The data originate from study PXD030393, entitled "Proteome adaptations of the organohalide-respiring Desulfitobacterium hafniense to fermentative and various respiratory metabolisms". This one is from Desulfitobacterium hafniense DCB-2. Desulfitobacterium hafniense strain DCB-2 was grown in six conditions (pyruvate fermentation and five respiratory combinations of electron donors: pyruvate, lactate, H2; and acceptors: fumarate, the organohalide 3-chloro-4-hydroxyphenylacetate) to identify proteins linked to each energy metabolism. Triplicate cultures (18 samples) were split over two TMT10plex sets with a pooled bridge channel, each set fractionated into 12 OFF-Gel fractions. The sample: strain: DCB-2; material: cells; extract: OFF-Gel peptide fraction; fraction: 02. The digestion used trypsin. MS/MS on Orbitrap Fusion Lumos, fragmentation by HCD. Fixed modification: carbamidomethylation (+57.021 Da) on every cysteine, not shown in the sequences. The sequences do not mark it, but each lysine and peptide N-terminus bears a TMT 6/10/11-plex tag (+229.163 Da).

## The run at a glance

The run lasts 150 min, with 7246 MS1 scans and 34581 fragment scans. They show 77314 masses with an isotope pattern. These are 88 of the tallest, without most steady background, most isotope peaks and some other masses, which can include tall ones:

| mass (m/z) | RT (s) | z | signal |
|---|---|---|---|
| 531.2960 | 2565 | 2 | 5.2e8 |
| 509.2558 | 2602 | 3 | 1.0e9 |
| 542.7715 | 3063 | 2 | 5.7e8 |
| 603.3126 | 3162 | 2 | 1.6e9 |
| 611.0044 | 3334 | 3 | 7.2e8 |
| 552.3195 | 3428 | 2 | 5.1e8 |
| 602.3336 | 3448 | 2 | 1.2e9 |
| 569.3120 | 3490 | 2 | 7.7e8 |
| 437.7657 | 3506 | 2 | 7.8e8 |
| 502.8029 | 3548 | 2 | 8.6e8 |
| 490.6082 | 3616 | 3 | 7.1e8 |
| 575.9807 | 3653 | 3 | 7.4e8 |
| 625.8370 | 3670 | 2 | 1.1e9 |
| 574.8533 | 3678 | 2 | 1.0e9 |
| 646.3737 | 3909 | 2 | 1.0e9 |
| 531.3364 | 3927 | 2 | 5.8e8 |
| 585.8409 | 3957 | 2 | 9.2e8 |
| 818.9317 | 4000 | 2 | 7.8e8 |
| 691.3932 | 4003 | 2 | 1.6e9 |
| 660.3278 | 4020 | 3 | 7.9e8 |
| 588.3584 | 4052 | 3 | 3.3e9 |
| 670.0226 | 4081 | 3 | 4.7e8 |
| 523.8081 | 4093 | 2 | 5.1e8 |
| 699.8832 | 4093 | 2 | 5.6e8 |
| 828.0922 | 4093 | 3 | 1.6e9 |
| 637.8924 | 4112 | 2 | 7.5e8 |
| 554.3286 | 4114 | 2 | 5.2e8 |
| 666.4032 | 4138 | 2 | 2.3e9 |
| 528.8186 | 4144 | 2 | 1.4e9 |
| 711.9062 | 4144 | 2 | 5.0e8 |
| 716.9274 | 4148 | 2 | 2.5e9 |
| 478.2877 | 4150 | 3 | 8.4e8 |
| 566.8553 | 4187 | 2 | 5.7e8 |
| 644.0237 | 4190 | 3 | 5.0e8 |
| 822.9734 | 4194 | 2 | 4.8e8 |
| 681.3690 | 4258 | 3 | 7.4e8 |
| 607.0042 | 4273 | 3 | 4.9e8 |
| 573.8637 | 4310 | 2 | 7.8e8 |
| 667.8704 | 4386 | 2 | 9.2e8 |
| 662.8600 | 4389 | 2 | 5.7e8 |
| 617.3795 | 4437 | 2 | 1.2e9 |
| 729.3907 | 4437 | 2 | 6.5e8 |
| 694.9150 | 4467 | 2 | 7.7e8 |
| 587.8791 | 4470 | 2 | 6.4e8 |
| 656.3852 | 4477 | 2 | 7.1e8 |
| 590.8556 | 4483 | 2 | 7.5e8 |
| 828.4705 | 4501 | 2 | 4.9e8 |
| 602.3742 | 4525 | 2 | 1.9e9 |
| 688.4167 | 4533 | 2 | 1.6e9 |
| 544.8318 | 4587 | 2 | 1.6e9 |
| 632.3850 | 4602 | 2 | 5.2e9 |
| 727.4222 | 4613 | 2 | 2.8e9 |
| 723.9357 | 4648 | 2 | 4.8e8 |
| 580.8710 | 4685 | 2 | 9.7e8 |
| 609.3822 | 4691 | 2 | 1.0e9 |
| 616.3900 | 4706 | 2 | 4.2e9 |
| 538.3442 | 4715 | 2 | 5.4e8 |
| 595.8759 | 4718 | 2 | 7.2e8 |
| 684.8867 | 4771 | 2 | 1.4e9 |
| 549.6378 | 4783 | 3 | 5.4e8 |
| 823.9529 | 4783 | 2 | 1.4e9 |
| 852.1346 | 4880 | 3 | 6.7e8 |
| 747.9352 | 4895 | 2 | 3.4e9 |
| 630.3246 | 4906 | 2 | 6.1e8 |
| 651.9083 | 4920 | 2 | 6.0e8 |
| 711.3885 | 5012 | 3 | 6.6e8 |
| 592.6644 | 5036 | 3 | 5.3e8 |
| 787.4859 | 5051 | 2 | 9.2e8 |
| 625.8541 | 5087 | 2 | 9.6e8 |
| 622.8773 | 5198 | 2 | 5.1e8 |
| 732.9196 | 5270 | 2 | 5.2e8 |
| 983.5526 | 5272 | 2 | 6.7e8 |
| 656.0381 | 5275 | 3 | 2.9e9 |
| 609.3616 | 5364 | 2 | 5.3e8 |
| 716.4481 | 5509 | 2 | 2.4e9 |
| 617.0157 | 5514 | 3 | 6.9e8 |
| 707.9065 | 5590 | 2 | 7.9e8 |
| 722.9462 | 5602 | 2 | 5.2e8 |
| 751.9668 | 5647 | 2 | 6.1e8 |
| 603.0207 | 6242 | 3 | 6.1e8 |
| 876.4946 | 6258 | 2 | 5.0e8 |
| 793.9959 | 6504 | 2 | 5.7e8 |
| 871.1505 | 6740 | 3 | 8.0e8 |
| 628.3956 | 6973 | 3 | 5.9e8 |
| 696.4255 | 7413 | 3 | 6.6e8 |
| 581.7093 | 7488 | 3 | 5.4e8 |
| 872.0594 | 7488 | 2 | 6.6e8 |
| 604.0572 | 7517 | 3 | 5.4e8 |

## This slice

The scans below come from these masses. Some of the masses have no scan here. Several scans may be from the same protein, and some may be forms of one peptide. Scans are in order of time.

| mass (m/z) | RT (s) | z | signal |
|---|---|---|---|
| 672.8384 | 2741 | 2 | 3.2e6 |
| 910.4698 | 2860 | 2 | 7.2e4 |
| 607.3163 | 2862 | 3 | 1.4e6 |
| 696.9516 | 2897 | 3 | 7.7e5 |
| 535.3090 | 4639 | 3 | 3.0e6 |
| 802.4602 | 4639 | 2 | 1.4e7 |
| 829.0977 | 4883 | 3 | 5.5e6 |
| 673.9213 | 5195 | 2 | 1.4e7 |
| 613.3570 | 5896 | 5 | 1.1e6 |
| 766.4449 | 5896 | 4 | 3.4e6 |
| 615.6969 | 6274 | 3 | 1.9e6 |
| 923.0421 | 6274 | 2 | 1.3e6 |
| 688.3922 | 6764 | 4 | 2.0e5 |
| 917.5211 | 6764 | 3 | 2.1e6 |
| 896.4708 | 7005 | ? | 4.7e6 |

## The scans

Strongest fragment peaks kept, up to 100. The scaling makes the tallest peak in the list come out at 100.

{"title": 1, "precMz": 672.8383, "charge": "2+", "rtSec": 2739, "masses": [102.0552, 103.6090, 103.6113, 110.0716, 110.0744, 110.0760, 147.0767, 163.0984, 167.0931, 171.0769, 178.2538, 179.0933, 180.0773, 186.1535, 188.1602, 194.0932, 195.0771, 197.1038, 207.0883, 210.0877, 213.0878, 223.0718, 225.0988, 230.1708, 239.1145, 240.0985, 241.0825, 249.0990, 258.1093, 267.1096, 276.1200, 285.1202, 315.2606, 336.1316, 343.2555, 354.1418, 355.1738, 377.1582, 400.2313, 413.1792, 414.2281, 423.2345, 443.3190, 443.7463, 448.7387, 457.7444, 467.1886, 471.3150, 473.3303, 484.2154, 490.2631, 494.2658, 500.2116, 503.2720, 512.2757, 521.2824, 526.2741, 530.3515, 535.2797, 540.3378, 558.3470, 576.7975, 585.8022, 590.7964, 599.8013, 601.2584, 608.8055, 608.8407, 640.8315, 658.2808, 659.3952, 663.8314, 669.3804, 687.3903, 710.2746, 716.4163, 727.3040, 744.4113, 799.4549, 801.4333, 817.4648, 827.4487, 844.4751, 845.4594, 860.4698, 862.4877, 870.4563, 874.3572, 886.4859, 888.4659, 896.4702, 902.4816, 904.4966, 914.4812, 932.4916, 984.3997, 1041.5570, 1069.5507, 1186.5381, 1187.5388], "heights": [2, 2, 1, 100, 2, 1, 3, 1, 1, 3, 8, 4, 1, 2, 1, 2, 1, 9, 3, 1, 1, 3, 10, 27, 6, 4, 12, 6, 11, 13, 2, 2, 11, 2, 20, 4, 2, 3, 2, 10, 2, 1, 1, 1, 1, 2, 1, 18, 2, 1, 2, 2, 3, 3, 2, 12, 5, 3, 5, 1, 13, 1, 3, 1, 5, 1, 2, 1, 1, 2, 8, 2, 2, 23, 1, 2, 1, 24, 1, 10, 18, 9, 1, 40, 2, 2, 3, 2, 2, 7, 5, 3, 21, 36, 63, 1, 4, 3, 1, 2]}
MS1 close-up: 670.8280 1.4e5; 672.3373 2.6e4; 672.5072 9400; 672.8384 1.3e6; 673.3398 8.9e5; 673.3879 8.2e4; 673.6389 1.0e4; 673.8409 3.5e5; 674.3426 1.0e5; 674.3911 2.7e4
Marked peaks:
y1	147.0767
y2	276.1200
y3	413.1792
y4	500.2116
y5	601.2584
y6	658.2808
y8	874.3572
b1	343.2555
b2	471.3150
b3	558.3470
b4	687.3903
b5	744.4113
b6	845.4594
b7	932.4916
b8	1069.5507
b8^2	535.2797
b9^2	599.8013
y2-18	258.1093
y9-18	984.3997
b3-18	540.3378
b4-18	669.3804
b6-18	827.4487
b7-18	914.4812
b8-18^2	526.2741
b9-18^2	590.7964
a1	315.2606
a2	443.3190
a3	530.3515
a4	659.3952
a5	716.4163
a6	817.4648
a7	904.4966
a8	1041.5570
precursor-18^2	663.8314
int SH-28	197.1038
int SH-18	207.0883
int SH	225.0988
int HE-28	239.1145
int HE-18	249.0990
int HE	267.1096
int SHE-18	336.1316
int SHE	354.1418
imm. E	102.0552
imm. H	110.0716
intact tag	230.1708
Candidate peptides:
- IQSEGTSHEQ (0.99)
Source protein: Efflux transporter, RND family, MFP subunit (Dhaf_3233, B8G1J9)

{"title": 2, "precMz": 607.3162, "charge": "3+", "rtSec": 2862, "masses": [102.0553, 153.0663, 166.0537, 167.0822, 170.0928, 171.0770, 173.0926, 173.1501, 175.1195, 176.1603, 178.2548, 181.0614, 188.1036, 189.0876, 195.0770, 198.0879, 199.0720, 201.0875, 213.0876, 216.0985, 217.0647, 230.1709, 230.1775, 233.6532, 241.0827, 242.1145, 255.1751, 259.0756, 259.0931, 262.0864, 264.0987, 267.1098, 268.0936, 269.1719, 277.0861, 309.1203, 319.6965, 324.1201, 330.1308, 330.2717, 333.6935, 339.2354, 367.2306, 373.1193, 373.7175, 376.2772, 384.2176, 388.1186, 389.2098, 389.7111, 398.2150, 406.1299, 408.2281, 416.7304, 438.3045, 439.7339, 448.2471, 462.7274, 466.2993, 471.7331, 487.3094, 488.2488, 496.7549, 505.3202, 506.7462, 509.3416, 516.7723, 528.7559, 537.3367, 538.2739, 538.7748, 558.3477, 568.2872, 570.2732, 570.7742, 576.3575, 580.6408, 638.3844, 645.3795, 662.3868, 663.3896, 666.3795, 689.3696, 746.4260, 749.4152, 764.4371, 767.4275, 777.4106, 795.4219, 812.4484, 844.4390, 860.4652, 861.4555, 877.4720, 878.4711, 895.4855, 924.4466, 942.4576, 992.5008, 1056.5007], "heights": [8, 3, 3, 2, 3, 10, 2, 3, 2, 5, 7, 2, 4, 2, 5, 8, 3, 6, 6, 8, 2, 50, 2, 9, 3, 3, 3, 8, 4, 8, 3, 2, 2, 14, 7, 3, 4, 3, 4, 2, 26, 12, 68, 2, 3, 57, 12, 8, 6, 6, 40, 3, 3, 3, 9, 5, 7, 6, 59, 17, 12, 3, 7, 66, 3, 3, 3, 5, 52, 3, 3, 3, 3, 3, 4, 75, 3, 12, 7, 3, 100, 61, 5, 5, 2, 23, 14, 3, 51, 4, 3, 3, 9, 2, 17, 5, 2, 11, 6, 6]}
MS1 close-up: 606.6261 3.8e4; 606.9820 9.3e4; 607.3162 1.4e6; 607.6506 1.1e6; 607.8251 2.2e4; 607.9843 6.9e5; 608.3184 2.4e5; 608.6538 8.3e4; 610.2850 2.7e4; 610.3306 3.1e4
Marked peaks:
y1	376.2772
y2	505.3202
y3	576.3575
y4	663.3896
y5	764.4371
b1	367.2306
b2	466.2993
b2^2	233.6532
b3	537.3367
b3^2	269.1719
b4	666.3795
b4^2	333.6935
b5	795.4219
b5^2	398.2150
b6	942.4576
b6^2	471.7331
b7	1056.5007
b7^2	528.7559
y2-18	487.3094
y3-18	558.3477
y4-18	645.3795
y5-18	746.4260
y5-18^2	373.7175
y6-18	860.4652
y6-17	861.4555
b5-18	777.4106
b5-18^2	389.2098
b6-18	924.4466
b6-18^2	462.7274
b7-64	992.5008
b8-18^2	570.2732
a1	339.2354
a2	438.3045
a3	509.3416
a4	638.3844
a5	767.4275
int TS-18	171.0770
int AE-28	173.0926
int NT-28	188.1036
int TS	189.0876
int NT-18	198.0879
int AE	201.0875
int NT	216.0985
int EE-18	241.0827
int EM[Oxidation]-18	259.0756
int EE	259.0931
int M[Oxidation]N	262.0864
int EM[Oxidation]	277.0861
int AEE	330.1308
int EEM[Oxidation]-18	388.1186
int EEM[Oxidation]	406.1299
imm. E	102.0553
intact tag	230.1709
Candidate peptides:
- HVAEEM[Oxidation]NTSAEK (0.99)
Source protein: Methyl-accepting chemotaxis sensory transducer with Cache sensor (Dhaf_1328, B8G266)

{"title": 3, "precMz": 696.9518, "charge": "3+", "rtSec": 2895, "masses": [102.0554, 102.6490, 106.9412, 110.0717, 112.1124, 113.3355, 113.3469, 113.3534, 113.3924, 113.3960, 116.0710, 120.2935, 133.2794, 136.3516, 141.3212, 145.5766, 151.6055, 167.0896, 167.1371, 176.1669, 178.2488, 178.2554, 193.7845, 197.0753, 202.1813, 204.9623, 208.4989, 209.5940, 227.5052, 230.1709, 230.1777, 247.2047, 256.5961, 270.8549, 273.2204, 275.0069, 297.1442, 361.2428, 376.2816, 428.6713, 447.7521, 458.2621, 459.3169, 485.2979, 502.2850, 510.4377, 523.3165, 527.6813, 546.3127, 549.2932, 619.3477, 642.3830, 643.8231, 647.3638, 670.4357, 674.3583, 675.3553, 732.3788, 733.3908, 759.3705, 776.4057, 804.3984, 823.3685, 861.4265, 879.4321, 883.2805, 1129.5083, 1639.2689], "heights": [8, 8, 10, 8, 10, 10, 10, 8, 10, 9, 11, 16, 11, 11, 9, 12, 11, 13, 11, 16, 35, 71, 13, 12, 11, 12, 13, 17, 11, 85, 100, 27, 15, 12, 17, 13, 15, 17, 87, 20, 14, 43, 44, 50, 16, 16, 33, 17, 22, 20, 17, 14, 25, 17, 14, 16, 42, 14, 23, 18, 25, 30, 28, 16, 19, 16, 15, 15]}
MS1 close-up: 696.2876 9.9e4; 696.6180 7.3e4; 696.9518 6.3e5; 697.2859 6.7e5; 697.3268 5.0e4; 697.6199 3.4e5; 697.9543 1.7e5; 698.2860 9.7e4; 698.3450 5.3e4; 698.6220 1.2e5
Marked peaks: no assignments
Candidate peptides: unknown

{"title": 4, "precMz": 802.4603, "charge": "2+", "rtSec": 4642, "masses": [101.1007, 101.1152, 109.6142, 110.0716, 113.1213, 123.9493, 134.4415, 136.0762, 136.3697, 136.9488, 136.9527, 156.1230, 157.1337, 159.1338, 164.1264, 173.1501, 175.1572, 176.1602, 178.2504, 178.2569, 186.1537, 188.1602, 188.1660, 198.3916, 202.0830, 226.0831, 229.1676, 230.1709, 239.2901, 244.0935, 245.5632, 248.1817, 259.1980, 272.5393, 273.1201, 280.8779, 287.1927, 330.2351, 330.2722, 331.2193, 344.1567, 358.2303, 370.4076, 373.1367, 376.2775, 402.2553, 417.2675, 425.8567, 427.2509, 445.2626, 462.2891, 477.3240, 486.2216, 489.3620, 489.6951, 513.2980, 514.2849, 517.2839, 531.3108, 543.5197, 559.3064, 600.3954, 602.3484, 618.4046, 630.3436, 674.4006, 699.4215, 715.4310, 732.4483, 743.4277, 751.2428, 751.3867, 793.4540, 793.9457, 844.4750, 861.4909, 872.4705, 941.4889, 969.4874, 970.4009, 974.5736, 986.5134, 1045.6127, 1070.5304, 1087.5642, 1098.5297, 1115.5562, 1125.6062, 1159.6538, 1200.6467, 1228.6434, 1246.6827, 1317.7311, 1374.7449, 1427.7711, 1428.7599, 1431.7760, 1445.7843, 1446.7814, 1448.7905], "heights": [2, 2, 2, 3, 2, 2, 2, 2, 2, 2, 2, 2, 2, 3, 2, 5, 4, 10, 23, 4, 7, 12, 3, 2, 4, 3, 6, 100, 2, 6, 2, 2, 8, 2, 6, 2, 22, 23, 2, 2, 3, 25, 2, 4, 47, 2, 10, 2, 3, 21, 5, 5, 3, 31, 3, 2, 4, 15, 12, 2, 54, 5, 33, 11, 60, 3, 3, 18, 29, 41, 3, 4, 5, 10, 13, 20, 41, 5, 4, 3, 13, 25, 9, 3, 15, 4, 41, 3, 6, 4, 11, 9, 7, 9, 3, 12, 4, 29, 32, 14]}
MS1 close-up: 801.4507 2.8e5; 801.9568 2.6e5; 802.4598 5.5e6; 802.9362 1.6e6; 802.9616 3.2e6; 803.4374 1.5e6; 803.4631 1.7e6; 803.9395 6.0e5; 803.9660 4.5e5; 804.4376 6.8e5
Marked peaks:
y1	376.2775
y2	489.3620
y3	618.4046
y4	732.4483
y5	861.4909
y6	974.5736
y7	1045.6127
y8	1159.6538
y9	1246.6827
y10	1317.7311
b1	287.1927
b2	358.2303
b3	445.2626
b4	559.3064
b5	630.3436
b6	743.4277
b7	872.4705
b8	986.5134
b9	1115.5562
b10	1228.6434
y3-18	600.3954
b3-18	427.2509
b8-17	969.4874
b9-17	1098.5297
a1	259.1980
a2	330.2351
a3	417.2675
a4	531.3108
a5	602.3484
a6	715.4310
a7	844.4750
a9	1087.5642
a10	1200.6467
precursor-18^2	793.4540
precursor-17^2	793.9457
int SN	202.0830
int EN-18	226.0831
int EN	244.0935
int ASN	273.1201
int ASNA	344.1567
int ENE	373.1367
int LENE	486.2216
intact tag	230.1709
Candidate peptides:
- GASNALENELK (0.99)
Source protein: Methyl-accepting chemotaxis sensory transducer with Cache sensor (Dhaf_1328, B8G266)

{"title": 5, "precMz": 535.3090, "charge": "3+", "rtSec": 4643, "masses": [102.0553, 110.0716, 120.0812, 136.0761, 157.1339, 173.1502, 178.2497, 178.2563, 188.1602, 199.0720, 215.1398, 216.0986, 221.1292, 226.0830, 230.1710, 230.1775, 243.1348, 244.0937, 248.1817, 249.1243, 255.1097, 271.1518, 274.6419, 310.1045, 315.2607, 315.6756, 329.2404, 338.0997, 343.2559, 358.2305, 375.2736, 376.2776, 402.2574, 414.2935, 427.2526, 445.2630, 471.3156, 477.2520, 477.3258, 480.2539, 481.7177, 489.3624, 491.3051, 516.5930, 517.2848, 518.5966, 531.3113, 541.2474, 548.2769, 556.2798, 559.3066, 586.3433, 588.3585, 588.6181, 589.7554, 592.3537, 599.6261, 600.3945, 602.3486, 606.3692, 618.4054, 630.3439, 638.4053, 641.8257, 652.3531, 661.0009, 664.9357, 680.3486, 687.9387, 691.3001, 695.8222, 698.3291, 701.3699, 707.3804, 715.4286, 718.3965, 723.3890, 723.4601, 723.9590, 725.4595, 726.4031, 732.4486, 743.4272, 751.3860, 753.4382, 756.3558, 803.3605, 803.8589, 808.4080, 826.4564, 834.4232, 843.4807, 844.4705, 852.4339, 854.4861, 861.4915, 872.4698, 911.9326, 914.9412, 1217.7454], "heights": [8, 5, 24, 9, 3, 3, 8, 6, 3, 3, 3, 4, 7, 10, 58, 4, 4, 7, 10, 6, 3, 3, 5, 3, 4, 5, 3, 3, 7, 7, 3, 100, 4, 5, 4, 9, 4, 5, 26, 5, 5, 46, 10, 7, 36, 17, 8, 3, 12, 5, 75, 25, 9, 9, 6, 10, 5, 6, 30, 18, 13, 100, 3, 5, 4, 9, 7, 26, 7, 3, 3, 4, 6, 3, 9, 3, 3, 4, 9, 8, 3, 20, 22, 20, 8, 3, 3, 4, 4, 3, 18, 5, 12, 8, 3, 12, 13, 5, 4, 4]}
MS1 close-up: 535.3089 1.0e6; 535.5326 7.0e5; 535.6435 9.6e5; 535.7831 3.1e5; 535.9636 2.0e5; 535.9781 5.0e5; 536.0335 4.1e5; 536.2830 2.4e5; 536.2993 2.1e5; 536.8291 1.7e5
Same neutral mass as scan 4, at another charge and at about the same time. Shared peaks include scan 4's b5, b6, b7, y1, y2, y3, y4 and y5.
Marked peaks:
y1	376.2776
y2	489.3624
y3	618.4054
y4	732.4486
y5	861.4915
b2	358.2305
b3	445.2630
b4	559.3066
b5	630.3439
b6	743.4272
b7	872.4698
y3-18	600.3945
y4-17	715.4286
y5-18	843.4807
y5-17	844.4705
b3-18	427.2526
b6-17	726.4031
a4	531.3113
a5	602.3486
int LE-28	215.1398
int EN-28	216.0986
int EN-18	226.0830
int LE	243.1348
int EN	244.0937
imm. E	102.0553
intact tag	230.1710
Candidate peptides:
- GASNALENELK (0.99)
Source protein: Methyl-accepting chemotaxis sensory transducer with Cache sensor (Dhaf_1328, B8G266)

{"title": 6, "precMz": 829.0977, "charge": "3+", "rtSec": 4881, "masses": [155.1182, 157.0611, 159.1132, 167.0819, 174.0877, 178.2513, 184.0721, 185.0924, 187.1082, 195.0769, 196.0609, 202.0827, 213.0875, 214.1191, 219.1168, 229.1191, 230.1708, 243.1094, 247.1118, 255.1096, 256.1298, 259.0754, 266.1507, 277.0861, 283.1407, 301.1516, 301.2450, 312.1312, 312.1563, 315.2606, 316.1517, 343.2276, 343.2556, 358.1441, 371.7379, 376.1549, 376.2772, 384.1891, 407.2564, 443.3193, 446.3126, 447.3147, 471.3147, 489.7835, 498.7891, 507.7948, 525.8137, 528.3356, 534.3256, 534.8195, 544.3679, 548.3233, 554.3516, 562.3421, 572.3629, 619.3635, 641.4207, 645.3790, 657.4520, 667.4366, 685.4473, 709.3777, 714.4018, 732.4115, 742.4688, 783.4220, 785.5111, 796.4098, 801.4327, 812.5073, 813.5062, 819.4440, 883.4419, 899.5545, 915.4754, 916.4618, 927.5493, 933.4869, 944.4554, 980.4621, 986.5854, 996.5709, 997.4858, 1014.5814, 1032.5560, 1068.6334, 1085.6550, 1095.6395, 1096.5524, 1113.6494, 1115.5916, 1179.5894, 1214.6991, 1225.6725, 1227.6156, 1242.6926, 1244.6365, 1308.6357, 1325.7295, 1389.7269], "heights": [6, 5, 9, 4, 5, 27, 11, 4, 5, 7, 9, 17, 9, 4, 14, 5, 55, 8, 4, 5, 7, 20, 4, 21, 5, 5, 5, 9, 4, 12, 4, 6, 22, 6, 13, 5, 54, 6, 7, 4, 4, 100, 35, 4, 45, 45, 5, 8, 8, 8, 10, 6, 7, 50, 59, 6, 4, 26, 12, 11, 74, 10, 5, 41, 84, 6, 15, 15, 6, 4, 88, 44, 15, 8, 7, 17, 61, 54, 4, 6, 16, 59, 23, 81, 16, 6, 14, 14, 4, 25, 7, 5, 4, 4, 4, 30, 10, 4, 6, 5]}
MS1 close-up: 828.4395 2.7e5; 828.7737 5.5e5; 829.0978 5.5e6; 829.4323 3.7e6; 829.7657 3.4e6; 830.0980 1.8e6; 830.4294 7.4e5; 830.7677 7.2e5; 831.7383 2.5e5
Marked peaks:
y1	376.2772
y2	447.3147
y3	562.3421
y4	709.3777
y5	796.4098
y6	883.4419
y7	997.4858
y8	1096.5524
b1	343.2556
b2	471.3147
b3	572.3629
b4	685.4473
b5	742.4688
b6	813.5062
b7	927.5493
b8	1014.5814
b9	1113.6494
b10	1242.6926
b11	1389.7269
y4-64	645.3790
y5-64	732.4115
y6-64	819.4440
y7-64	933.4869
y7-17	980.4621
y8-64	1032.5560
y9-64	1179.5894
y10-64	1308.6357
b3-18	554.3516
b4-18	667.4366
b8-18	996.5709
b9-18	1095.6395
b10-17	1225.6725
b11-64	1325.7295
a1	315.2606
a2	443.3193
a3	544.3679
a4	657.4520
a6	785.5111
a7	899.5545
a8	986.5854
a9	1085.6550
a10	1214.6991
int SV-28	159.1132
int NS-28	174.0877
int NS-18	184.0721
int SV	187.1082
int NS	202.0827
int VN	214.1191
int M[Oxidation]V-28	219.1168
int VE	229.1191
int GAN	243.1094
int M[Oxidation]V	247.1118
int EM[Oxidation]-18	259.0754
int EM[Oxidation]	277.0861
int NSV-18	283.1407
int NSV	301.1516
int SVE	316.1517
int VEM[Oxidation]-18	358.1441
int VEM[Oxidation]	376.1549
intact tag	230.1708
Candidate peptides:
- IQTLGANSVEM[Oxidation]VNSSM[Oxidation]DAK (0.99)
Source protein: Methyl-accepting chemotaxis sensory transducer with Cache sensor (Dhaf_1328, B8G266)

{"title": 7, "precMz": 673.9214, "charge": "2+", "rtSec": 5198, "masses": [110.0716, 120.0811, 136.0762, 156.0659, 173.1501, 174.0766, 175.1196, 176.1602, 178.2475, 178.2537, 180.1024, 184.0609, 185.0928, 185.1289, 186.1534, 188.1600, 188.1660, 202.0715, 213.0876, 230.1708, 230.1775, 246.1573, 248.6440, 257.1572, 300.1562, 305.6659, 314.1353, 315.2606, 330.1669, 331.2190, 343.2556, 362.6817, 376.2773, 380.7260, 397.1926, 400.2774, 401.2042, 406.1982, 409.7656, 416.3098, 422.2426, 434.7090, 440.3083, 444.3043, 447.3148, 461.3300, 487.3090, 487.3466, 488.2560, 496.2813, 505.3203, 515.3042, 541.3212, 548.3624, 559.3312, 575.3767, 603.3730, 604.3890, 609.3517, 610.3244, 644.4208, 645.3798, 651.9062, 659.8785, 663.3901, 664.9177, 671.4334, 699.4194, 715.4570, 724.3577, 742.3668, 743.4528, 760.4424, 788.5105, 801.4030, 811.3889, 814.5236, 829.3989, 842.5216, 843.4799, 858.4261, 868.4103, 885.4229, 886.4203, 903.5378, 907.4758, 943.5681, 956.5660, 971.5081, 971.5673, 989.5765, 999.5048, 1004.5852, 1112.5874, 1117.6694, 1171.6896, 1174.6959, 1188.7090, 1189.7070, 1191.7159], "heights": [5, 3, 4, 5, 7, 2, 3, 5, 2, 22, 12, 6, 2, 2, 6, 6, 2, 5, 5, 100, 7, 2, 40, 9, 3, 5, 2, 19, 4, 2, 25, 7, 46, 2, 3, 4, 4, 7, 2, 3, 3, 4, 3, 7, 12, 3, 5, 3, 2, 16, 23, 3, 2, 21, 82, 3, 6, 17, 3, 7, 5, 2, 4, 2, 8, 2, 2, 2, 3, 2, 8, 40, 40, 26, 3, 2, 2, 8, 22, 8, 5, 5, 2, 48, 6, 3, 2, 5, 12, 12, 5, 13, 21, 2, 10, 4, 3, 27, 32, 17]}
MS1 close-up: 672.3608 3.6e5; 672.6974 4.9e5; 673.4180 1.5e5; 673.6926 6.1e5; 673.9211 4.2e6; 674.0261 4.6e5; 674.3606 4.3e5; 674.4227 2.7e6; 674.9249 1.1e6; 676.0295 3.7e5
Marked peaks:
y1	376.2773
y2	505.3203
y3	604.3890
y5	788.5105
y6	903.5378
y7	1004.5852
b1	343.2556
b2	444.3043
b3	559.3312
b5	743.4528
b6	842.5216
b7	971.5673
y2-18	487.3090
b3-18	541.3212
a1	315.2606
a2	416.3098
a5	715.4570
a6	814.5236
a7	943.5681
precursor-18^2	664.9177
int DIA	300.1562
int TDI	330.1669
int TDIA	401.2042
intact tag	230.1708
Candidate peptides:
- LTDIAVEK (0.99)
Source protein: Efflux transporter, RND family, MFP subunit (Dhaf_3233, B8G1J9)

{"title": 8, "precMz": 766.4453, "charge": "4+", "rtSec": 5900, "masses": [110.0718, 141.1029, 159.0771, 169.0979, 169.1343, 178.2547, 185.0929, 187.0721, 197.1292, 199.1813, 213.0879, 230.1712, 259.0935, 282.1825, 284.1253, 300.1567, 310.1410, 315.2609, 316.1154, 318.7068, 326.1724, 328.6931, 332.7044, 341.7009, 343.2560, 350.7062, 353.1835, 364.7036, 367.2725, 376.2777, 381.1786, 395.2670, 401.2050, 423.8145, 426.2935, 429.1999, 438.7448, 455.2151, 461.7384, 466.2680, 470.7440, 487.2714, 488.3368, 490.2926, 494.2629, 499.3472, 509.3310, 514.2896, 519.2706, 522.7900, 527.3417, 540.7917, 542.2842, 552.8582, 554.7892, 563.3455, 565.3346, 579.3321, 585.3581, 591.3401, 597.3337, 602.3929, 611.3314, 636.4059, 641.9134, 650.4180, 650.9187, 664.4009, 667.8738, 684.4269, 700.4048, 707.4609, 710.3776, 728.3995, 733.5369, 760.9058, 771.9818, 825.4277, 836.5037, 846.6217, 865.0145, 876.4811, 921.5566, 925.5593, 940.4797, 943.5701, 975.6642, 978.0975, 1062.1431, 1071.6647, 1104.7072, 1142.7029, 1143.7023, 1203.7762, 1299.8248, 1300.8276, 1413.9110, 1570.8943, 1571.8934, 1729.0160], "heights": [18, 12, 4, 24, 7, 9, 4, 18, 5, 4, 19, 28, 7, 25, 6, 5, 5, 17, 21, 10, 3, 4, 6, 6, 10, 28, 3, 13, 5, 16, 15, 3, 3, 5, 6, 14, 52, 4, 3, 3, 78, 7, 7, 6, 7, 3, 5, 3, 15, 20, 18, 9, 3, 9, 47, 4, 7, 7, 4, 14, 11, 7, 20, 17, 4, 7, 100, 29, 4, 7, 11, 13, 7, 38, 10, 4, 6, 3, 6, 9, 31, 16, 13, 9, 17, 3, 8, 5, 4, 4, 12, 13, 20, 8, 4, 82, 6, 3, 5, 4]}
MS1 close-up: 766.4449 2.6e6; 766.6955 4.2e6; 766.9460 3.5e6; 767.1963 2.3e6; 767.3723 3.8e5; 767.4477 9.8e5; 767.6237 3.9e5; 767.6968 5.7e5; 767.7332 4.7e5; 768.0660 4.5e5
Marked peaks:
y1	376.2777
y2	733.5369
y2^2	367.2725
y3	846.6217
y3^2	423.8145
y4	975.6642
y4^2	488.3368
y5	1104.7072
y5^2	552.8582
y6	1203.7762
y6^2	602.3929
y7	1300.8276
y7^2	650.9187
y8	1413.9110
y8^2	707.4609
y9^2	771.9818
y10^2	836.5037
y11	1729.0160
y11^2	865.0145
y12^2	921.5566
y13^2	978.0975
y15^2	1062.1431
b1	343.2560
b2	490.2926
b3	591.3401
b4	728.3995
b4^2	364.7036
b6	940.4797
b6^2	470.7440
b7^2	519.2706
b8^2	554.7892
b9^2	611.3314
b10^2	667.8738
b12^2	760.9058
b13^2	825.4277
y7-18^2	641.9134
b2-64	426.2935
b3-64	527.3417
b4-64	664.4009
b6-64	876.4811
b6-18^2	461.7384
a1	315.2609
a3	563.3455
a4	700.4048
int PA-28	141.1029
int GE-28	159.0771
int PA	169.0979
int PV-28	169.1343
int PD-28	185.0929
int GE	187.0721
int PV	197.1292
int PD	213.0879
int EE	259.0935
int PAL	282.1825
int DPA	284.1253
int IGE	300.1567
int PDP	310.1410
int GEE	316.1154
int PVE	326.1724
int PDPA	381.1786
int PALI	395.2670
int IGEE	429.1999
int PVEE	455.2151
int PDPAL	494.2629
int PVEELK	925.5593
imm. H	110.0718
intact tag	230.1712
Candidate peptides:
- IM[Oxidation]THPDPALIGEEIPVEELKK (0.99)
Source protein: Methyl-accepting chemotaxis sensory transducer with Cache sensor (Dhaf_1328, B8G266)

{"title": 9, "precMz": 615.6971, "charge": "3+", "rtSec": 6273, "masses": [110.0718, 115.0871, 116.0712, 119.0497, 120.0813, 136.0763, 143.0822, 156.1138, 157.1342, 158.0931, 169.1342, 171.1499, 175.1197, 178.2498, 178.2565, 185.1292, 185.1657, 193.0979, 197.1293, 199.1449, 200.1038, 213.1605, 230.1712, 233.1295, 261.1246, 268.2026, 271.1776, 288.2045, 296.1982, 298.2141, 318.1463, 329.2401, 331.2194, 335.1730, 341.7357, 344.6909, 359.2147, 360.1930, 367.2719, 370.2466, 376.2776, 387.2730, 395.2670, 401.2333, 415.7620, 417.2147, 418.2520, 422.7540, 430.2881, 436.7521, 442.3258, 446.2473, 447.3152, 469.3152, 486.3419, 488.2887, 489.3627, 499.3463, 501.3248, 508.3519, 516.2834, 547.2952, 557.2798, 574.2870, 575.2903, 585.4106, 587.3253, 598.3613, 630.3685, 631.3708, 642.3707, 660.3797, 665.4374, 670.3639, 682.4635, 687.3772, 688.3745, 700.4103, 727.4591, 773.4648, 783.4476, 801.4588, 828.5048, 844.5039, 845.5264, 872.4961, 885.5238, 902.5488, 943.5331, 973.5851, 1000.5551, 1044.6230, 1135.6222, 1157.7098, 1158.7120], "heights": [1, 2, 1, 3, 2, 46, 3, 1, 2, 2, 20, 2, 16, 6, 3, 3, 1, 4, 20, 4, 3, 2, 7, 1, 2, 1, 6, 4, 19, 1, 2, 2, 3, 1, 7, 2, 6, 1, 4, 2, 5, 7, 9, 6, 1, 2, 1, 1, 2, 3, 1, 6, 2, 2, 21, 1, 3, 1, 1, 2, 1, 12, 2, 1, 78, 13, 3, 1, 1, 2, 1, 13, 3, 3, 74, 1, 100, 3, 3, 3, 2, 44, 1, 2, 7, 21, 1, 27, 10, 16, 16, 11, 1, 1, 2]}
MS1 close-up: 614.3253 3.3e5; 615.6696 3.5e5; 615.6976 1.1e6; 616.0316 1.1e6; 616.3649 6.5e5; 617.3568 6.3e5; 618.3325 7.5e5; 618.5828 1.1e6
Marked peaks:
y1	175.1197
y2	288.2045
y3	387.2730
y4	486.3419
y5	585.4106
y6	682.4635
y6^2	341.7357
y7	845.5264
y8	902.5488
y9	973.5851
y10	1044.6230
y11	1157.7098
b1	359.2147
b2	446.2473
b3	575.2903
b4	688.3745
b5	801.4588
b6	872.4961
b7	943.5331
b8	1000.5551
y1-17	158.0931
y2-17	271.1776
y3-17	370.2466
y4-17	469.3152
y6-17	665.4374
y7-17	828.5048
y8-17	885.5238
b3-18	557.2798
b4-18	670.3639
b5-18	783.4476
a1	331.2194
a2	418.2520
a3	547.2952
a4	660.3797
a5	773.4648
a6	844.5039
int AA-28	115.0871
int AA	143.0822
int LA-28	157.1342
int PV-28	169.1342
int VV-28	171.1499
int LA	185.1292
int VI-28	185.1657
int PV	197.1293
int VV	199.1449
int AAG	200.1038
int VI	213.1605
int YP-28	233.1295
int YP	261.1246
int PVV	296.1982
int ILA	298.2141
int GYP	318.1463
int YPV	360.1930
int PVVV	395.2670
int GYPV	417.2147
int PVVVI	508.3519
imm. Y	136.0763
intact tag	230.1712
Candidate peptides:
- ESEILAAGYPVVVIR (0.99)
Source protein: Efflux transporter, RND family, MFP subunit (Dhaf_3233, B8G1J9)

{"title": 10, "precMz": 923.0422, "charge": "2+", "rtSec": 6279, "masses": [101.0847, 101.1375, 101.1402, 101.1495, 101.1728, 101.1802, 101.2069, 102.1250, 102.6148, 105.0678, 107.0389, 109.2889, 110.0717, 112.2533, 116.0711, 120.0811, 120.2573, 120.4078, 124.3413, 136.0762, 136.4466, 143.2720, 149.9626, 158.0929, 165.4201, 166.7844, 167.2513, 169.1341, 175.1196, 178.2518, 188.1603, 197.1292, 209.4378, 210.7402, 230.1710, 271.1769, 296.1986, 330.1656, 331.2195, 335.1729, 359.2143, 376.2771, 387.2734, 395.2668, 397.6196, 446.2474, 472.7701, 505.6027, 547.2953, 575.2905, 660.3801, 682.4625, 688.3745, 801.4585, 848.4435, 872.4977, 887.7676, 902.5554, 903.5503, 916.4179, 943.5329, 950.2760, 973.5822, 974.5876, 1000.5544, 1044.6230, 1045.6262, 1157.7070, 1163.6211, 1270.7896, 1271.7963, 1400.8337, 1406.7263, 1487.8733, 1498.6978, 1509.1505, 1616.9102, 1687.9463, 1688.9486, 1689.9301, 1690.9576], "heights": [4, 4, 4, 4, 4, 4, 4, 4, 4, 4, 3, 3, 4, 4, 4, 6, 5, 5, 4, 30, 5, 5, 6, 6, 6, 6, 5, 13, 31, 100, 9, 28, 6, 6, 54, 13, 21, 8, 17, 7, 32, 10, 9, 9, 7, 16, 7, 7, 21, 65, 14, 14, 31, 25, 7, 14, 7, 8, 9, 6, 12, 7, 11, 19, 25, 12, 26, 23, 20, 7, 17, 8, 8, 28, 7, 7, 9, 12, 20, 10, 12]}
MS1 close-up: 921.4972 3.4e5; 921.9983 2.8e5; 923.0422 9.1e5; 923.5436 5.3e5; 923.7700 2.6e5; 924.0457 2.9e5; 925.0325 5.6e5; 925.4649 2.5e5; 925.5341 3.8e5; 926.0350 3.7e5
The same neutral mass as scan 9, in a different charge state and at about the same time. The peaks in common include scan 9's b8, y1, y3, y6, y8, y9, y10 and y11.
Marked peaks:
y1	175.1196
y3	387.2734
y6	682.4625
y8	902.5554
y9	973.5822
y10	1044.6230
y11	1157.7070
y12	1270.7896
b1	359.2143
b2	446.2474
b3	575.2905
b4	688.3745
b5	801.4585
b6	872.4977
b7	943.5329
b8	1000.5544
b9	1163.6211
y1-17	158.0929
y2-17	271.1769
a1	331.2195
a3	547.2953
a4	660.3801
int PV-28	169.1341
int PV	197.1292
int PVV	296.1986
int SEI	330.1656
int PVVV	395.2668
imm. Y	136.0762
intact tag	230.1710
Candidate peptides:
- ESEILAAGYPVVVIR (0.99)
Source protein: Efflux transporter, RND family, MFP subunit (Dhaf_3233, B8G1J9)

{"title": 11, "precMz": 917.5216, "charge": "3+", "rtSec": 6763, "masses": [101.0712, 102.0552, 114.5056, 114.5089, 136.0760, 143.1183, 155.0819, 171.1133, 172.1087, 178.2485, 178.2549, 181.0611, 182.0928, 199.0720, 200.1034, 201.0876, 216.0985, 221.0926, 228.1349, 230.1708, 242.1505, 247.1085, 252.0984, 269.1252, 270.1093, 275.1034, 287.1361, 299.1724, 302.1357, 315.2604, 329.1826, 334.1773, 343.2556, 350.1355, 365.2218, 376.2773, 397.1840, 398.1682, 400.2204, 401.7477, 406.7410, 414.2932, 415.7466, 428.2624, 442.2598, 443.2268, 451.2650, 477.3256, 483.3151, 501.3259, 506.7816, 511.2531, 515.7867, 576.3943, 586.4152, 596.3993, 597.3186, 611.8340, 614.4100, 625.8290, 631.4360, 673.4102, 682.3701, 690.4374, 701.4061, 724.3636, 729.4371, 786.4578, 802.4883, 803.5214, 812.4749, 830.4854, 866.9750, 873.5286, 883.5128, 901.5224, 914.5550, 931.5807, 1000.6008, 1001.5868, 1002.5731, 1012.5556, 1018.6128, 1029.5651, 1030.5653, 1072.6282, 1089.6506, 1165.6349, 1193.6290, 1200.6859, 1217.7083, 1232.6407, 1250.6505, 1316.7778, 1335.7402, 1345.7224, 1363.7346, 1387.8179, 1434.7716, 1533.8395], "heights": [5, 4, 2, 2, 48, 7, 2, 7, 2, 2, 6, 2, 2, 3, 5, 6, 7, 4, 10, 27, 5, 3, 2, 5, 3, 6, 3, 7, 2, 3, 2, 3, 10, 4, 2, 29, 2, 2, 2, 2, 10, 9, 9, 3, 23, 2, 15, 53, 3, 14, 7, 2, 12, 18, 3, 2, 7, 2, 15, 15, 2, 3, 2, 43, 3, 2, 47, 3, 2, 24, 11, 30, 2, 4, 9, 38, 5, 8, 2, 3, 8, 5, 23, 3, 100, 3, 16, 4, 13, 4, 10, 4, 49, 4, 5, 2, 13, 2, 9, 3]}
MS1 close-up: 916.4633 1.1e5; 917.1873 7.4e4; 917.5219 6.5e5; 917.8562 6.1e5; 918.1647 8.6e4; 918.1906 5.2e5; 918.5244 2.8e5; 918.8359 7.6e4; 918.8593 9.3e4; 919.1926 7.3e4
Marked peaks:
y1	376.2773
y2	477.3256
y3	576.3943
y4	690.4374
y5	803.5214
y6	931.5807
y7	1018.6128
y8	1089.6506
y9	1217.7083
y10	1316.7778
y11	1387.8179
b1	343.2556
b2	414.2932
b3	501.3259
b4	614.4100
b5	729.4371
b6	830.4854
b7	901.5224
b8	1030.5653
b9	1193.6290
b10	1250.6505
b11	1363.7346
b12	1434.7716
b13	1533.8395
y4-17	673.4102
y6-17	914.5550
y7-18	1000.6008
y7-17	1001.5868
y8-17	1072.6282
y9-17	1200.6859
b3-18	483.3151
b4-18	596.3993
b6-18	812.4749
b7-18	883.5128
b8-18	1012.5556
b10-18	1232.6407
b11-18	1345.7224
a1	315.2604
a4	586.4152
a6	802.4883
a7	873.5286
a8	1002.5731
a9	1165.6349
a11	1335.7402
int GL-28	143.1183
int GL	171.1133
int QA-28	172.1087
int QA	200.1034
int AE	201.0876
int SQ	216.0985
int YG	221.0926
int VQ	228.1349
int QL	242.1505
int QAS-18	269.1252
int QAS	287.1361
int AVQ	299.1724
int TAE	302.1357
int SQL	329.1826
int YGL	334.1773
int EYG	350.1355
int ASQL	400.2204
int SQLN	443.2268
imm. Q	101.0712
imm. E	102.0552
imm. Y	136.0760
intact tag	230.1708
Candidate peptides:
- LASLDTAEYGLAVQASQLNVTK (0.99)
Source protein: Efflux transporter, RND family, MFP subunit (Dhaf_3233, B8G1J9)

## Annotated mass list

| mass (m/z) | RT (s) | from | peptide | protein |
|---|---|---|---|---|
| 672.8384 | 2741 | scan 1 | IQSEGTSHEQ | Efflux transporter, RND family, MFP subunit (B8G1J9) |
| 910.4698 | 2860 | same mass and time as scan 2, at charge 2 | HVAEEM[Oxidation]NTSAEK | Methyl-accepting chemotaxis sensory transducer with Cache sensor (B8G266) |
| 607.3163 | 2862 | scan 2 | HVAEEM[Oxidation]NTSAEK | Methyl-accepting chemotaxis sensory transducer with Cache sensor (B8G266) |
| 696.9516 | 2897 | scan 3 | unknown | - |
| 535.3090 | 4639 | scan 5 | GASNALENELK | Methyl-accepting chemotaxis sensory transducer with Cache sensor (B8G266) |
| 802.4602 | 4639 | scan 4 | GASNALENELK | Methyl-accepting chemotaxis sensory transducer with Cache sensor (B8G266) |
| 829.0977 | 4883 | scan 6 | IQTLGANSVEM[Oxidation]VNSSM[Oxidation]DAK | Methyl-accepting chemotaxis sensory transducer with Cache sensor (B8G266) |
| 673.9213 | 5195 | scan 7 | LTDIAVEK | Efflux transporter, RND family, MFP subunit (B8G1J9) |
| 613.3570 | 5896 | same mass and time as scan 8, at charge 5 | IM[Oxidation]THPDPALIGEEIPVEELKK | Methyl-accepting chemotaxis sensory transducer with Cache sensor (B8G266) |
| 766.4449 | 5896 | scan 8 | IM[Oxidation]THPDPALIGEEIPVEELKK | Methyl-accepting chemotaxis sensory transducer with Cache sensor (B8G266) |
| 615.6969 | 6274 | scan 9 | ESEILAAGYPVVVIR | Efflux transporter, RND family, MFP subunit (B8G1J9) |
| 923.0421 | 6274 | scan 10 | ESEILAAGYPVVVIR | Efflux transporter, RND family, MFP subunit (B8G1J9) |
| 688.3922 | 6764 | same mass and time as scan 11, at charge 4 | LASLDTAEYGLAVQASQLNVTK | Efflux transporter, RND family, MFP subunit (B8G1J9) |
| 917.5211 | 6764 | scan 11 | LASLDTAEYGLAVQASQLNVTK | Efflux transporter, RND family, MFP subunit (B8G1J9) |
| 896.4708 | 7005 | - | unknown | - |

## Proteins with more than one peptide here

- Scans 1, 7, 9, 10 and 11: 4 peptides of Efflux transporter, RND family, MFP subunit (Dhaf_3233, B8G1J9). These scans cover residues 74-81, 91-112, 189-203 and 352-361 of its 361 residues.
- Scans 2, 4, 5, 6 and 8: 4 peptides of Methyl-accepting chemotaxis sensory transducer with Cache sensor (Dhaf_1328, B8G266). These scans cover residues 31-41, 209-229, 357-368 and 415-433 of its 658 residues.